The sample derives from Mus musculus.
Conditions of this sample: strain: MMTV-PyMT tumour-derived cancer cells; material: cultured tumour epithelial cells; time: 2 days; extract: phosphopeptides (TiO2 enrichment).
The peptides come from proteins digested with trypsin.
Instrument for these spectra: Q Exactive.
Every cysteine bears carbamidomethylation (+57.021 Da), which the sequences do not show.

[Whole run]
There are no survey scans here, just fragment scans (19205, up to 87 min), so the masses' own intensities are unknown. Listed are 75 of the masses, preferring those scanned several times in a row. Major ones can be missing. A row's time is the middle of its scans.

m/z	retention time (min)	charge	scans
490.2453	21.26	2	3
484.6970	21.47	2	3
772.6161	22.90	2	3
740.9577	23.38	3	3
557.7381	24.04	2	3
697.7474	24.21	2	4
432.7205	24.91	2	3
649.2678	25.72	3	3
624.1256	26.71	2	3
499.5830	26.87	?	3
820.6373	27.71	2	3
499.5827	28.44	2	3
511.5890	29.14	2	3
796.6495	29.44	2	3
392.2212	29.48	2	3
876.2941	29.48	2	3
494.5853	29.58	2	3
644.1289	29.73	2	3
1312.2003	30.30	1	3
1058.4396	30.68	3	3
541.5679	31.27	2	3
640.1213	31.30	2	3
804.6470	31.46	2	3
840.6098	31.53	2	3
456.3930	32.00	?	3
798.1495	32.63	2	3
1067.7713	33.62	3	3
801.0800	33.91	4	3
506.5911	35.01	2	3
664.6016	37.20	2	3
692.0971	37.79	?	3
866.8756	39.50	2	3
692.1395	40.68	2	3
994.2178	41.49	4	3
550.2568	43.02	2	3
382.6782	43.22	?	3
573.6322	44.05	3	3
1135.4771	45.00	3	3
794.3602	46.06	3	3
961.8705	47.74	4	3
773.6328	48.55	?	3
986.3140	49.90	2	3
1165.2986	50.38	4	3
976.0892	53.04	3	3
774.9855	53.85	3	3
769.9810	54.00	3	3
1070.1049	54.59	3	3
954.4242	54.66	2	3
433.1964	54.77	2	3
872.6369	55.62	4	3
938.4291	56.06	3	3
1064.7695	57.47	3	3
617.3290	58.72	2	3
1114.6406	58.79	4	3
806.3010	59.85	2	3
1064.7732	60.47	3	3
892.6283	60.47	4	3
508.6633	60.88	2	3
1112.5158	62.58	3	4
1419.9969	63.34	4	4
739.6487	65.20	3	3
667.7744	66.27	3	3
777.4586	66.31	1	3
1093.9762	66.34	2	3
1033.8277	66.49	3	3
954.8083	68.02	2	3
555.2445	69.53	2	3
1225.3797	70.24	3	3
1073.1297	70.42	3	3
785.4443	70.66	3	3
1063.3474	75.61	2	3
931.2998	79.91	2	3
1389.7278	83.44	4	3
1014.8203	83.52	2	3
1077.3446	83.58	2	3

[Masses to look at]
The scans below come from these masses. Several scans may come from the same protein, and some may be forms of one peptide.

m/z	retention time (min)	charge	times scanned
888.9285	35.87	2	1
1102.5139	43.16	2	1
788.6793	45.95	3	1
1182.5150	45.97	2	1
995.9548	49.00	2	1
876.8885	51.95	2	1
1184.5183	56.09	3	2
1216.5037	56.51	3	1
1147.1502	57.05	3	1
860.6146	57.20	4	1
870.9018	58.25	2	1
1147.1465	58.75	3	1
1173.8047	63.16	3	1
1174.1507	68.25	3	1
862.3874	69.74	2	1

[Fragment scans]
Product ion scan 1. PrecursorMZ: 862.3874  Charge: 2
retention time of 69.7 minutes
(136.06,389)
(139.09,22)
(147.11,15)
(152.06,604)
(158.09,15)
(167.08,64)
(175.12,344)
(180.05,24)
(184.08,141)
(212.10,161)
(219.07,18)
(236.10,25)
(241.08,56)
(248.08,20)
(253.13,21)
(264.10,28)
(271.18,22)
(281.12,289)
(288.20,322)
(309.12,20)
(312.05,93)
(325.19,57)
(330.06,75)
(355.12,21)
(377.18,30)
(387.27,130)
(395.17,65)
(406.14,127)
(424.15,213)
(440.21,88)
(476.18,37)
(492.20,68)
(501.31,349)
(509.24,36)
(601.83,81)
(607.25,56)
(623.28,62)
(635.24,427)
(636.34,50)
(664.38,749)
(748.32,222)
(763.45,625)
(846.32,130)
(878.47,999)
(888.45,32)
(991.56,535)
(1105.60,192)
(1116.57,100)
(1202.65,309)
Match: [-17.0265]-QENS[+79.9663]PNLDVYNVIR
Estimated confidence: very high, 99%
Source protein: Layilin (Layn, Q8C351)
Peak annotations:
158.09,y1-NH3
175.12,y1
212.10,int PN
241.08,b2
271.18,y2-NH3
288.20,y2
325.19,int PNL
355.12,b3
377.18,int VYN
387.27,y3
424.15,b4-H3PO4
440.21,int PNLD
501.31,y4
601.83,y10(2+)
635.24,b6-H3PO4
636.34,y11-H3PO4(2+)
664.38,y5
748.32,b7-H3PO4
763.45,y6
878.47,y7
991.56,y8
1105.60,y9
1202.65,y10

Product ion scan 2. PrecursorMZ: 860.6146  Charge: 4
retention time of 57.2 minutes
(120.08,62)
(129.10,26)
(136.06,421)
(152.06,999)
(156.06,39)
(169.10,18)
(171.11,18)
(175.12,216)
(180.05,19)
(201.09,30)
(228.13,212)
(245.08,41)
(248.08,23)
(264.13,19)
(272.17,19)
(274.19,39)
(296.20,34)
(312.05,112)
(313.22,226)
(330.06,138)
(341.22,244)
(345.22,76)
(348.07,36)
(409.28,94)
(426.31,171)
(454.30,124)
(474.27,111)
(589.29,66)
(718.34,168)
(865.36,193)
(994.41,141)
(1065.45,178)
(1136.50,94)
Match: LGGLLPAGGENGPEATDVS[+79.9663]DEDEAAEM[+15.9949]EDEAVR
Estimated confidence: low, 60%
Alternatives: LGGLLPAGGENGPEAT[+79.9663]DVSDEDEAAEM[+15.9949]EDEAVR [very low, 30%]
Same sequence; the site is what is uncertain.
Source protein: 1-phosphatidylinositol 4,5-bisphosphate phosphodiesterase delta-1 (Plcd1, Q8R3B1)
Peak annotations, taking the likeliest candidate:
169.10,int PA
171.11,b2
175.12,y1
201.09,int EA
228.13,b3
245.08,int DE
274.19,y2
313.22,a4
341.22,b4
345.22,y3
426.31,a5
454.30,b5
474.27,y4
589.29,y5
718.34,y6
865.36,y7
994.41,y8
1065.45,y9
1136.50,y10

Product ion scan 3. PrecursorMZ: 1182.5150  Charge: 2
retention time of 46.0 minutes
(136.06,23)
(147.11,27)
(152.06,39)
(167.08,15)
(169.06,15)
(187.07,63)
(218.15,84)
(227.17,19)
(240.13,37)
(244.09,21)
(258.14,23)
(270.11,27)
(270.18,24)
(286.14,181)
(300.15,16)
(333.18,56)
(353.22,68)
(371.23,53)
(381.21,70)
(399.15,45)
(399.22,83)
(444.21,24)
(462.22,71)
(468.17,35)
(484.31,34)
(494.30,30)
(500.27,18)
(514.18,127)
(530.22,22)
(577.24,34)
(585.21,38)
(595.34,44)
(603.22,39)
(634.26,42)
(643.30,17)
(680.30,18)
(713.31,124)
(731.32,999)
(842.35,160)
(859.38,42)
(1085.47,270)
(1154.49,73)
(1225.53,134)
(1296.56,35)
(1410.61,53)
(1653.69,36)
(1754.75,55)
Match: EGVILTNENAAS[+79.9663]PEQPGDEDAK
Estimated confidence: very high, 99%
Source protein: RNA cytosine C(5)-methyltransferase NSUN2 (Nsun2, Q1HFZ0)
Peak annotations:
147.11,y1
169.06,b2-H2O
187.07,b2
218.15,y2
227.17,int IL
244.09,int NE
258.14,a3
270.11,int PGD
270.18,int GVI
286.14,b3
333.18,y3
371.23,a4
381.21,b4-H2O
399.15,int PGDE
399.22,b4
444.21,y4-H2O
462.22,y4
494.30,b5-H2O
514.18,int PGDED
577.24,y5
585.21,int PGDEDA
595.34,b6-H2O
634.26,y6
713.31,y7-H2O
731.32,y7
842.35,y8-NH3
859.38,y8
1085.47,y10
1154.49,y11-H3PO4
1225.53,y12-H3PO4
1296.56,y13-H3PO4
1410.61,y14-H3PO4
1653.69,y16-H3PO4
1754.75,y17-H3PO4

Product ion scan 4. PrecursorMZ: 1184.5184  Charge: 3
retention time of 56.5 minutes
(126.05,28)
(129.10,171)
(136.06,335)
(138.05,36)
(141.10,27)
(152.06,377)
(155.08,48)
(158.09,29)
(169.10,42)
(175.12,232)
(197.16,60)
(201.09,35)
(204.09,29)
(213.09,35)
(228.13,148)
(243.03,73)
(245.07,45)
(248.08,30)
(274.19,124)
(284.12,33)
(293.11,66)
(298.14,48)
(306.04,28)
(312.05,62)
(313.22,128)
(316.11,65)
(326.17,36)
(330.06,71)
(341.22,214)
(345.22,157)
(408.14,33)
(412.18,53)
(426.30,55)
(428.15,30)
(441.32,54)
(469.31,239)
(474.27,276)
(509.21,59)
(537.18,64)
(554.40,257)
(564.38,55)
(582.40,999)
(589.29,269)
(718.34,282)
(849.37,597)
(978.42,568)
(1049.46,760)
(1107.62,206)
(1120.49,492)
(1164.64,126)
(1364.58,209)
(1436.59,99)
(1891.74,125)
Match: KLGGLLPAGGENGPEATDVS[+79.9663]DEDEAAEMEDEAVR
Estimated confidence: moderate, 80%
Alternatives: KLGGLLPAGGENGPEAT[+79.9663]DVSDEDEAAEMEDEAVR [very low, 10%]
Same sequence; the site is what is uncertain.
Source protein: 1-phosphatidylinositol 4,5-bisphosphate phosphodiesterase delta-1 (Plcd1, Q8R3B1)
Peak annotations, taking the likeliest candidate:
141.10,b3-H2O(2+)
155.08,int GP
158.09,y1-NH3
169.10,int PA
175.12,y1
201.09,int EA
228.13,int LGG
245.07,int DE
274.19,y2
284.12,int GPE
298.14,int PEA
316.11,int DEA
341.22,int LGGL
345.22,y3
412.18,int PAGGE
441.32,a5
469.31,b5
474.27,y4
554.40,a6
564.38,b6-H2O
582.40,b6
589.29,y5
718.34,y6
849.37,y7
978.42,y8
1049.46,y9
1107.62,b12
1120.49,y10
1164.64,b13
1436.59,y28-H3PO4(2+)
1891.74,y17-H3PO4

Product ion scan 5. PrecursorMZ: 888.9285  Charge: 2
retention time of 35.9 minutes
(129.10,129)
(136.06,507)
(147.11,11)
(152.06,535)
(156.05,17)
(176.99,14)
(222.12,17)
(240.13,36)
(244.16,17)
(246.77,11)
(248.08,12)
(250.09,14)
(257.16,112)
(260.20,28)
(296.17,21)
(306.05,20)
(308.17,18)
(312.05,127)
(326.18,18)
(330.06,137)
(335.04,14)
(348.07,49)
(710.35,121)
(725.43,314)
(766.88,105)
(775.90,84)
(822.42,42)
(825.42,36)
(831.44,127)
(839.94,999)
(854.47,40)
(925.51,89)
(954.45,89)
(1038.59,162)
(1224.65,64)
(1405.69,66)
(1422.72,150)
Match: KQS[+79.9663]EADLAEPRPDLK
Estimated confidence: very high, 99%
Source protein: Layilin (Layn, Q8C351)
Peak annotations:
129.10,y1-H2O
147.11,y1
240.13,b2-NH3
257.16,b2
260.20,y2
326.18,b3-H3PO4
710.35,b13-H3PO4(2+)
725.43,y6
766.88,b14-H3PO4(2+)
775.90,y14-H3PO4(2+)
825.42,b8-H3PO4
839.94,precursor-H3PO4(2+)
854.47,y7
925.51,y8
954.45,b9-H3PO4
1038.59,y9
1224.65,y11
1422.72,y13-H3PO4

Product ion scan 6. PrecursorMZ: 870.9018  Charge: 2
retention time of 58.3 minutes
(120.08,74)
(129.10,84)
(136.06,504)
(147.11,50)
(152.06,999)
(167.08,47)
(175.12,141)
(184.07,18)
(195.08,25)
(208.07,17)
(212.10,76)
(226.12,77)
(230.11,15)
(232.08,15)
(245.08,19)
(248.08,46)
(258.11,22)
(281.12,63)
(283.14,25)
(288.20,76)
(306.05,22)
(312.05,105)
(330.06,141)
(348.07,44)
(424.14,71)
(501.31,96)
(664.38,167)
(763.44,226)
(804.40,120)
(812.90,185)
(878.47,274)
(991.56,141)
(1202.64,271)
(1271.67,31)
Relative to scan 1, the neutral mass is about 17.03 Da heavier. The peaks in common include scan 1's y1, y2, y4, y5, y6, y7, y8 and y10. Shifted by that mass: that scan's b2 to 258.11.
Match: QENS[+79.9663]PNLDVYNVIR
Estimated confidence: very high, 99%
Source protein: Layilin (Layn, Q8C351)
Peak annotations:
175.12,y1
230.11,a2
258.11,b2
288.20,y2
501.31,y4
664.38,y5
763.44,y6
878.47,y7
991.56,y8
1202.64,y10
1271.67,y11-H3PO4

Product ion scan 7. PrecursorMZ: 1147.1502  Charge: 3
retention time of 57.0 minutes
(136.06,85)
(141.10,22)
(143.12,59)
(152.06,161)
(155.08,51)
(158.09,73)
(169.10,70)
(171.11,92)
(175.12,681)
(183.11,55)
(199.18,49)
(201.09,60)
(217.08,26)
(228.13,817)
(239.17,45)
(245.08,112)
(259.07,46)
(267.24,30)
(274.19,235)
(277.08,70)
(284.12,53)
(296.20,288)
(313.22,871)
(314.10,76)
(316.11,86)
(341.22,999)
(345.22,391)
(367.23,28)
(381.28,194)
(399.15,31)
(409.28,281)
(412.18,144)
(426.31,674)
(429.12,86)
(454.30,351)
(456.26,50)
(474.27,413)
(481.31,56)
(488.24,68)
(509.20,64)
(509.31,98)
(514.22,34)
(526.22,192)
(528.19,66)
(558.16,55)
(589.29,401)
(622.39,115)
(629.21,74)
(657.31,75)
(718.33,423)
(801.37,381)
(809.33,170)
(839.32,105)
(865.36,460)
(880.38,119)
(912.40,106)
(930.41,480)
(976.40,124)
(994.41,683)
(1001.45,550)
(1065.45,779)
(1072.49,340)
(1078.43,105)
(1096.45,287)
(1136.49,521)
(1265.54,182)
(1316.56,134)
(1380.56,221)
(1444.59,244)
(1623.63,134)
Match: LGGLLPAGGENGPEATDVS[+79.9663]DEDEAAEM[+15.9949]EDEAVR
Estimated confidence: high, 90%
Alternatives: LGGLLPAGGENGPEAT[+79.9663]DVSDEDEAAEM[+15.9949]EDEAVR [very low, 5%]
Same sequence; the site is what is uncertain.
Source protein: 1-phosphatidylinositol 4,5-bisphosphate phosphodiesterase delta-1 (Plcd1, Q8R3B1)
Peak annotations, taking the likeliest candidate:
141.10,int PA-CO
143.12,a2
155.08,int GP
158.09,y1-NH3
169.10,int PA
171.11,b2
175.12,y1
201.09,int EA
217.08,int TD
228.13,b3
245.08,int DE
259.07,int EM[+15.9949]-H2O
274.19,y2
277.08,int EM[+15.9949]
284.12,int GPE
313.22,a4
316.11,int DEA
341.22,b4
345.22,y3
412.18,int PAGGE
426.31,a5
454.30,b5
456.26,y4-H2O
474.27,y4
514.22,int PEATD
526.22,int PAGGEN
589.29,y5
622.39,b7
718.33,y6
801.37,y7-CH4SO
930.41,y8-CH4SO
976.40,y8-H2O
994.41,y8
1001.45,y9-CH4SO
1065.45,y9
1072.49,y10-CH4SO
1136.49,y10
1316.56,y12-CH4SO
1380.56,y12
1444.59,y28-H3PO4(2+)

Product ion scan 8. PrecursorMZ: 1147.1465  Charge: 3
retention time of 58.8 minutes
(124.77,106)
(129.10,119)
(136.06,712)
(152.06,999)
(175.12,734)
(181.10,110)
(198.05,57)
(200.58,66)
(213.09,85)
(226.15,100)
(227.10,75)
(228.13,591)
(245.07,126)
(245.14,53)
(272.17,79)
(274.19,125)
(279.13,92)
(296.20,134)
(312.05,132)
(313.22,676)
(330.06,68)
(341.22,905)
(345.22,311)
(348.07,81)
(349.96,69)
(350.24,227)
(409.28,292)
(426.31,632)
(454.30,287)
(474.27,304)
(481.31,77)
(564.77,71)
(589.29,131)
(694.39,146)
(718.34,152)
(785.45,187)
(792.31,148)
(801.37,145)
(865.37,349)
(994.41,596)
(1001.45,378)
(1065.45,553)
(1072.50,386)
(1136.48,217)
The same precursor as scan 7, but 2 min later. Recurring here: scan 7's y2, y3, y4, y5, y6, y8, y9 and y10.
Match: LGGLLPAGGENGPEATDVS[+79.9663]DEDEAAEM[+15.9949]EDEAVR
Estimated confidence: moderate, 80%
Alternatives: LGGLLPAGGENGPEAT[+79.9663]DVSDEDEAAEM[+15.9949]EDEAVR [very low, 10%]
Same sequence; the site is what is uncertain.
Source protein: 1-phosphatidylinositol 4,5-bisphosphate phosphodiesterase delta-1 (Plcd1, Q8R3B1)
Peak annotations, taking the likeliest candidate:
175.12,y1
227.10,int PE
228.13,b3
245.07,int DE
274.19,y2
313.22,a4
341.22,b4
345.22,y3
426.31,a5
454.30,b5
474.27,y4
589.29,y5
718.34,y6
801.37,y7-CH4SO
865.37,y7
994.41,y8
1001.45,y9-CH4SO
1065.45,y9
1136.48,y10

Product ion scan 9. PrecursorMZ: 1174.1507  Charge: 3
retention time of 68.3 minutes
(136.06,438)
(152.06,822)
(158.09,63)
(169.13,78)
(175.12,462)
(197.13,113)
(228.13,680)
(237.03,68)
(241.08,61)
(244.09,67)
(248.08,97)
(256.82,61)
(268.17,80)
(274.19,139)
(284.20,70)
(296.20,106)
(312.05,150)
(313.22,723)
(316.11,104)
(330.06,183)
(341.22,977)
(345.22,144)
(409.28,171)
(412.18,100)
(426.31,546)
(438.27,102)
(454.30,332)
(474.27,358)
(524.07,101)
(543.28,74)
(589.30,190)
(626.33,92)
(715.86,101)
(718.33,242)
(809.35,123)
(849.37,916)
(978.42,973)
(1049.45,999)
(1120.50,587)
Match: LGGLLP[+15.9949]AGGENGPEAT[+79.9663]DVS[+79.9663]DEDEAAEMEDEAVR selected as M+1
Estimated confidence: low, 45%
Alternatives: LGGLLPAGGENGP[+15.9949]EAT[+79.9663]DVS[+79.9663]DEDEAAEMEDEAVR selected as M+1 [low, 45%]
Same sequence; the site is what is uncertain.
Source protein: 1-phosphatidylinositol 4,5-bisphosphate phosphodiesterase delta-1 (Plcd1, Q8R3B1)
Peak annotations, taking the likeliest candidate:
158.09,y1-NH3
175.12,y1
228.13,b3
244.09,int EN
274.19,y2
284.20,int GLL
313.22,a4
316.11,int DEA
341.22,b4
345.22,y3
426.31,a5
454.30,b5
474.27,y4
589.30,y5
718.33,y6
849.37,y7
978.42,y8
1049.45,y9
1120.50,y10

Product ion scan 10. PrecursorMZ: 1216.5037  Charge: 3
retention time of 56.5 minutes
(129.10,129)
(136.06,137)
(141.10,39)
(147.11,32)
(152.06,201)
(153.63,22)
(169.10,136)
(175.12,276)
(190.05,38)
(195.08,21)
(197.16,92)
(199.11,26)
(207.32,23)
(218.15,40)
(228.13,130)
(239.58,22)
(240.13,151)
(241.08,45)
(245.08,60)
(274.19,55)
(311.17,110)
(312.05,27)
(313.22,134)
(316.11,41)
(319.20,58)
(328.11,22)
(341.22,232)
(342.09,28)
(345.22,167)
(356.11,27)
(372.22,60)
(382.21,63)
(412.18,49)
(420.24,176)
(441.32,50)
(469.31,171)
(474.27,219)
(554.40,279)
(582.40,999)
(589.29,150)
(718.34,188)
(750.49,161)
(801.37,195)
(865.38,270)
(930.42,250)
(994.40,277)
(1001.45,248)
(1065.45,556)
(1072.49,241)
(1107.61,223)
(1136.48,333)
Compared with scan 7, the neutral mass is about 208.06 Da heavier. Shared peaks include that scan's y2, y3, y4, y5, y6, y8, y9 and y10.
Match: KLGGLLPAGGENGPEAT[+79.9663]DVS[+79.9663]DEDEAAEM[+15.9949]EDEAVR
Estimated confidence: high, 90%
Source protein: 1-phosphatidylinositol 4,5-bisphosphate phosphodiesterase delta-1 (Plcd1, Q8R3B1)
Peak annotations:
141.10,b3-H2O(2+)
169.10,int PA
175.12,y1
228.13,int LGG
245.08,int DE
274.19,y2
316.11,int DEA
341.22,int LGGL
345.22,y3
412.18,int PAGGE
441.32,a5
469.31,b5
474.27,y4
554.40,a6
582.40,b6
589.29,y5
718.34,y6
750.49,b8
801.37,y7-CH4SO
865.38,y7
930.42,y8-CH4SO
994.40,y8
1001.45,y9-CH4SO
1065.45,y9
1072.49,y10-CH4SO
1107.61,b12
1136.48,y10

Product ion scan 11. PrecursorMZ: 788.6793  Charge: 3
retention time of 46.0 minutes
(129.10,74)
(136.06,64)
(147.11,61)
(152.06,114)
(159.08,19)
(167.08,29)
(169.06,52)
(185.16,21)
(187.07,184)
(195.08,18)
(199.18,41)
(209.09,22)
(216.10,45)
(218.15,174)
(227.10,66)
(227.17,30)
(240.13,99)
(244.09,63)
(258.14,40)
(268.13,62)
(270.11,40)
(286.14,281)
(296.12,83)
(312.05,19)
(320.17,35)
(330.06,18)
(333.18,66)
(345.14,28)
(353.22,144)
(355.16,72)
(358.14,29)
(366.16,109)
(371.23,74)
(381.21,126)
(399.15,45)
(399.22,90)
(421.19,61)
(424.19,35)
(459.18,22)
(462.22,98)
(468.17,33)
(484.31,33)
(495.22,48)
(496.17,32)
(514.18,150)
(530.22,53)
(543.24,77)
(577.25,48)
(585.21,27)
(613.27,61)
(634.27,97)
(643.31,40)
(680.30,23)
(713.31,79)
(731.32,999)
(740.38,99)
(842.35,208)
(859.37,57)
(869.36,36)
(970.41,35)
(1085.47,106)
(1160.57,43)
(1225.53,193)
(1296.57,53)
The same neutral mass as scan 3, at another charge and at about the same time. Recurring here: scan 3's y2, y3, y4, y5, y6, y7, y8 and y10.
Match: EGVILTNENAAS[+79.9663]PEQPGDEDAK
Estimated confidence: very high, 99%
Source protein: RNA cytosine C(5)-methyltransferase NSUN2 (Nsun2, Q1HFZ0)
Peak annotations:
129.10,y1-H2O
147.11,y1
159.08,a2
169.06,b2-H2O
187.07,b2
199.18,int IL-CO
209.09,int PE-H2O
216.10,int TN
218.15,y2
227.10,int PE
227.17,int IL
244.09,int NE
258.14,a3
268.13,b3-H2O
270.11,int PGD
286.14,b3
333.18,y3
345.14,int TNE
355.16,int PEQ
358.14,int NEN
366.16,y7(2+)
371.23,a4
381.21,b4-H2O
399.15,int PGDE
399.22,b4
421.19,y8-H2O(2+)
459.18,int TNEN
462.22,y4
514.18,int PGDED
543.24,y10(2+)
577.25,y5
585.21,int PGDEDA
613.27,y12-H3PO4(2+)
634.27,y6
713.31,y7-H2O
731.32,y7
842.35,y8-NH3
859.37,y8
970.41,y9-H2O
1085.47,y10
1225.53,y12-H3PO4
1296.57,y13-H3PO4

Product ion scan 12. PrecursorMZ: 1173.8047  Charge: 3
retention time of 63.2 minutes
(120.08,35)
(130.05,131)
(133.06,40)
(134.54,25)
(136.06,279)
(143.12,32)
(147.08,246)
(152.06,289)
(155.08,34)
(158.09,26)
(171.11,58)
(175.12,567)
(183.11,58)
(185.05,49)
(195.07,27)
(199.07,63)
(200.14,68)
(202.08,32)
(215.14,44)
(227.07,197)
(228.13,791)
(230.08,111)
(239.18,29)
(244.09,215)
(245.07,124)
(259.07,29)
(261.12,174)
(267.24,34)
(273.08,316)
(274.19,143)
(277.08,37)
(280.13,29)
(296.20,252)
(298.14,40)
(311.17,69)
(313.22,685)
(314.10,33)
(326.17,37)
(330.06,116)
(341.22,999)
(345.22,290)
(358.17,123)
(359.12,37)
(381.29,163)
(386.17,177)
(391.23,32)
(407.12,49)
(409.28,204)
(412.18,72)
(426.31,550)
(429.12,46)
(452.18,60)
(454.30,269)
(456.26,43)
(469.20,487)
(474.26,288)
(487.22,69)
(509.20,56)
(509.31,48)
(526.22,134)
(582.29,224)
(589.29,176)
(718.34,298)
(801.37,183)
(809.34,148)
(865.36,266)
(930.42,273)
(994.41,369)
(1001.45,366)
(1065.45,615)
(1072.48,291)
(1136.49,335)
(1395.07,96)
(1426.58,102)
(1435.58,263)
Relative to scan 7, the neutral mass is about 79.96 Da heavier. Recurring here: scan 7's y2, y3, y4, y5, y6, y8, y9 and y10.
Match: LGGLLPAGGENGPEAT[+79.9663]DVS[+79.9663]DEDEAAEM[+15.9949]EDEAVR
Estimated confidence: high, 90%
Source protein: 1-phosphatidylinositol 4,5-bisphosphate phosphodiesterase delta-1 (Plcd1, Q8R3B1)
Peak annotations:
143.12,a2
155.08,int GP
158.09,y1-NH3
171.11,b2
175.12,y1
200.14,a3
228.13,b3
244.09,int EN
245.07,int DE
259.07,int EM[+15.9949]-H2O
274.19,y2
277.08,int EM[+15.9949]
280.13,int PEA-H2O
298.14,int PEA
313.22,a4
341.22,b4
345.22,y3
412.18,int PAGGE
426.31,a5
454.30,b5
456.26,y4-H2O
474.26,y4
589.29,y5
718.34,y6
801.37,y7-CH4SO
865.36,y7
930.42,y8-CH4SO
994.41,y8
1001.45,y9-CH4SO
1065.45,y9
1072.48,y10-CH4SO
1136.49,y10

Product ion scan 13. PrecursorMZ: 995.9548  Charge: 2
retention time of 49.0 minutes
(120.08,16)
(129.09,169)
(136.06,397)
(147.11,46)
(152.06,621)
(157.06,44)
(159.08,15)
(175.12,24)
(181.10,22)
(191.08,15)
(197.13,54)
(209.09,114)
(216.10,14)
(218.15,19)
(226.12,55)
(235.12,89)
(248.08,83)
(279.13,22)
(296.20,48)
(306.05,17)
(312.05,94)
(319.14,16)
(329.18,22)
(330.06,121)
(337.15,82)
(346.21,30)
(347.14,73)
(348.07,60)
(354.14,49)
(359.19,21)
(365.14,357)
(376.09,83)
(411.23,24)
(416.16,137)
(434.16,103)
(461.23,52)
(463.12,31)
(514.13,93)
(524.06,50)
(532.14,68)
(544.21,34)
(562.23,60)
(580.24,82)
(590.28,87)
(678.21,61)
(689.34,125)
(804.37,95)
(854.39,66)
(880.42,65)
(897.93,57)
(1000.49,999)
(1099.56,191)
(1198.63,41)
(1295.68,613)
Match: EPS[+79.9663]SSQPVVPVDVEDQAK
Estimated confidence: moderate, 70%
Alternatives: EPSS[+79.9663]SQPVVPVDVEDQAK [very low, 25%]
Same sequence; the site is what is uncertain.
Source protein: Pre-B-cell leukemia transcription factor-interacting protein 1 (Pbxip1, Q3TVI8)
Peak annotations, taking the likeliest candidate:
147.11,y1
197.13,int PV
209.09,b2-H2O
216.10,int SQ
218.15,y2
226.12,int QP
296.20,int PVV
329.18,y3-NH3
346.21,y3
376.09,b3-H2O
411.23,int VPVD
461.23,y4
463.12,b4-H2O
590.28,y5
678.21,b6-H2O
689.34,y6
804.37,y7
1000.49,y9
1099.56,y10
1198.63,y11
1295.68,y12

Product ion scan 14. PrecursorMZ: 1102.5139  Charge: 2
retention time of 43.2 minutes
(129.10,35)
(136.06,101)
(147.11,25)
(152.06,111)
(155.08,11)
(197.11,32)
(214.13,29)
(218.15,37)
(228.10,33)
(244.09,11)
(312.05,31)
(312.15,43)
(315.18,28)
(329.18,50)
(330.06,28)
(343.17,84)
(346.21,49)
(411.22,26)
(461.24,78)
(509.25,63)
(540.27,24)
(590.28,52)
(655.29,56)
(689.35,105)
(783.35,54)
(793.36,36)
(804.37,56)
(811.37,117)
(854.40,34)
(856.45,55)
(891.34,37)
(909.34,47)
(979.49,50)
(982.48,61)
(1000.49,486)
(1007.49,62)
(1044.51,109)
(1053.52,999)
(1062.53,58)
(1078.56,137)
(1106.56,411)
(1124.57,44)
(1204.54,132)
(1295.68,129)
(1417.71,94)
Match: GREPS[+79.9663]SSQPVVPVDVEDQAK
Estimated confidence: low, 60%
Alternatives: GREPSS[+79.9663]SQPVVPVDVEDQAK [very low, 25%]; GREPSSS[+79.9663]QPVVPVDVEDQAK [very low, 10%]
Same sequence; the site is what is uncertain.
Source protein: Pre-B-cell leukemia transcription factor-interacting protein 1 (Pbxip1, Q3TVI8)
Peak annotations, taking the likeliest candidate:
129.10,y1-H2O
147.11,y1
214.13,b2
218.15,y2
244.09,int DQ
312.15,int PVD
315.18,a3
329.18,y3-NH3
343.17,b3
346.21,y3
411.22,int VPVD
461.24,y4
509.25,b5-H3PO4
540.27,int PVDVE
590.28,y5
655.29,int PVDVED
689.35,y6
804.37,y7
811.37,b8-H3PO4
891.34,b8-H2O
909.34,b8
982.48,y9-H2O
1000.49,y9
1007.49,b10-H3PO4
1053.52,precursor-H3PO4(2+)
1106.56,b11-H3PO4
1204.54,b11
1295.68,y12
1417.71,b14-H3PO4

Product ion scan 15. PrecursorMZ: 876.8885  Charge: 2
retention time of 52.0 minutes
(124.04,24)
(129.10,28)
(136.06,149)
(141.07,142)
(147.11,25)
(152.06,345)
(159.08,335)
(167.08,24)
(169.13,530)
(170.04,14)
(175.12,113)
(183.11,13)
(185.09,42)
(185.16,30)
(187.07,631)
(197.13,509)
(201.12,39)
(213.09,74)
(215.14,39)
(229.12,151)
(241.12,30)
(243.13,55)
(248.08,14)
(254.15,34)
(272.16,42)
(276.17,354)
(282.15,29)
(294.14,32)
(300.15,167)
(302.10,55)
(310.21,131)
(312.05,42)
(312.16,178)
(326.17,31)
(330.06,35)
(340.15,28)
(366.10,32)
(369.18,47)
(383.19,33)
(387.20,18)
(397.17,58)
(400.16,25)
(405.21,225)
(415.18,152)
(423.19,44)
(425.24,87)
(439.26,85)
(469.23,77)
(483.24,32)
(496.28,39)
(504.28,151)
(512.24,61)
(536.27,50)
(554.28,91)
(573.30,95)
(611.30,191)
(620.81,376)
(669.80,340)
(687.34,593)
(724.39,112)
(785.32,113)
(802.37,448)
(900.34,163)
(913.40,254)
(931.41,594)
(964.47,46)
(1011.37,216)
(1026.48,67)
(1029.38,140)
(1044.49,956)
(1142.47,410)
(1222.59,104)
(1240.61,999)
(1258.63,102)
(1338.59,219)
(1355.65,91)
Match: GELDPVLEDNS[+79.9663]VETR
Estimated confidence: very high, 99%
Source protein: Latent-transforming growth factor beta-binding protein 2 (Ltbp2, O08999)
Peak annotations:
159.08,a2
169.13,int PV-CO
175.12,y1
185.09,int DP-CO
187.07,b2
197.13,int PV
201.12,int LD-CO
213.09,int DP
229.12,int LD
272.16,a3
276.17,y2
282.15,b3-H2O
300.15,b3
310.21,int PVL
312.16,int DPV
326.17,int LDP
387.20,y3-H2O
397.17,b4-H2O
405.21,y3
415.18,b4
425.24,int LDPV
439.26,int PVLE
504.28,y4
512.24,b5
554.28,int PVLED
573.30,y5-H3PO4
611.30,b6
620.81,y11-H3PO4(2+)
669.80,y11(2+)
687.34,y6-H3PO4
724.39,b7
785.32,y6
802.37,y7-H3PO4
900.34,y7
931.41,y8-H3PO4
1011.37,y8-H2O
1029.38,y8
1044.49,y9-H3PO4
1142.47,y9
1240.61,y11-H3PO4
1338.59,y11
1355.65,y12-H3PO4

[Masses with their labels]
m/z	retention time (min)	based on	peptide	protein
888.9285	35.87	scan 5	KQS[+79.9663]EADLAEPRPDLK	Layn
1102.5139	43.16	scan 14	GREPS[+79.9663]SSQPVVPVDVEDQAK (site uncertain)	Pbxip1
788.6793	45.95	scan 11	EGVILTNENAAS[+79.9663]PEQPGDEDAK	Nsun2
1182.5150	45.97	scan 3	EGVILTNENAAS[+79.9663]PEQPGDEDAK	Nsun2
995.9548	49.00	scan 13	EPS[+79.9663]SSQPVVPVDVEDQAK (site uncertain)	Pbxip1
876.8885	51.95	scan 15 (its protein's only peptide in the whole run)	GELDPVLEDNS[+79.9663]VETR	Ltbp2 (rests on one peptide)
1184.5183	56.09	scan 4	KLGGLLPAGGENGPEATDVS[+79.9663]DEDEAAEMEDEAVR (site uncertain)	Plcd1
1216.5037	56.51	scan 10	KLGGLLPAGGENGPEAT[+79.9663]DVS[+79.9663]DEDEAAEM[+15.9949]EDEAVR	Plcd1
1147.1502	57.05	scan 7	LGGLLPAGGENGPEATDVS[+79.9663]DEDEAAEM[+15.9949]EDEAVR (site uncertain)	Plcd1
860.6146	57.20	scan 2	LGGLLPAGGENGPEATDVS[+79.9663]DEDEAAEM[+15.9949]EDEAVR (site uncertain)	Plcd1
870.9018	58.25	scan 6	QENS[+79.9663]PNLDVYNVIR	Layn
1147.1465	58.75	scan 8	LGGLLPAGGENGPEATDVS[+79.9663]DEDEAAEM[+15.9949]EDEAVR (site uncertain)	Plcd1
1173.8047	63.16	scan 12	LGGLLPAGGENGPEAT[+79.9663]DVS[+79.9663]DEDEAAEM[+15.9949]EDEAVR	Plcd1
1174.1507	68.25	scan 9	LGGLLP[+15.9949]AGGENGPEAT[+79.9663]DVS[+79.9663]DEDEAAEMEDEAVR selected as M+1 (site uncertain)	Plcd1
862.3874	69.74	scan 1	[-17.0265]-QENS[+79.9663]PNLDVYNVIR	Layn

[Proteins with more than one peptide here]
- Scans 1, 5 and 6: 2 peptides of Layilin (Layn, Q8C351). These scans cover residues 283-311 of its 381 residues.
- Scans 2, 4, 7, 8, 9, 10 and 12: 2 peptides of 1-phosphatidylinositol 4,5-bisphosphate phosphodiesterase delta-1 (Plcd1, Q8R3B1). These scans cover residues 441-474 of its 756 residues.
- Scans 13 and 14: 2 peptides of Pre-B-cell leukemia transcription factor-interacting protein 1 (Pbxip1, Q3TVI8). These scans cover residues 160-179 of its 727 residues.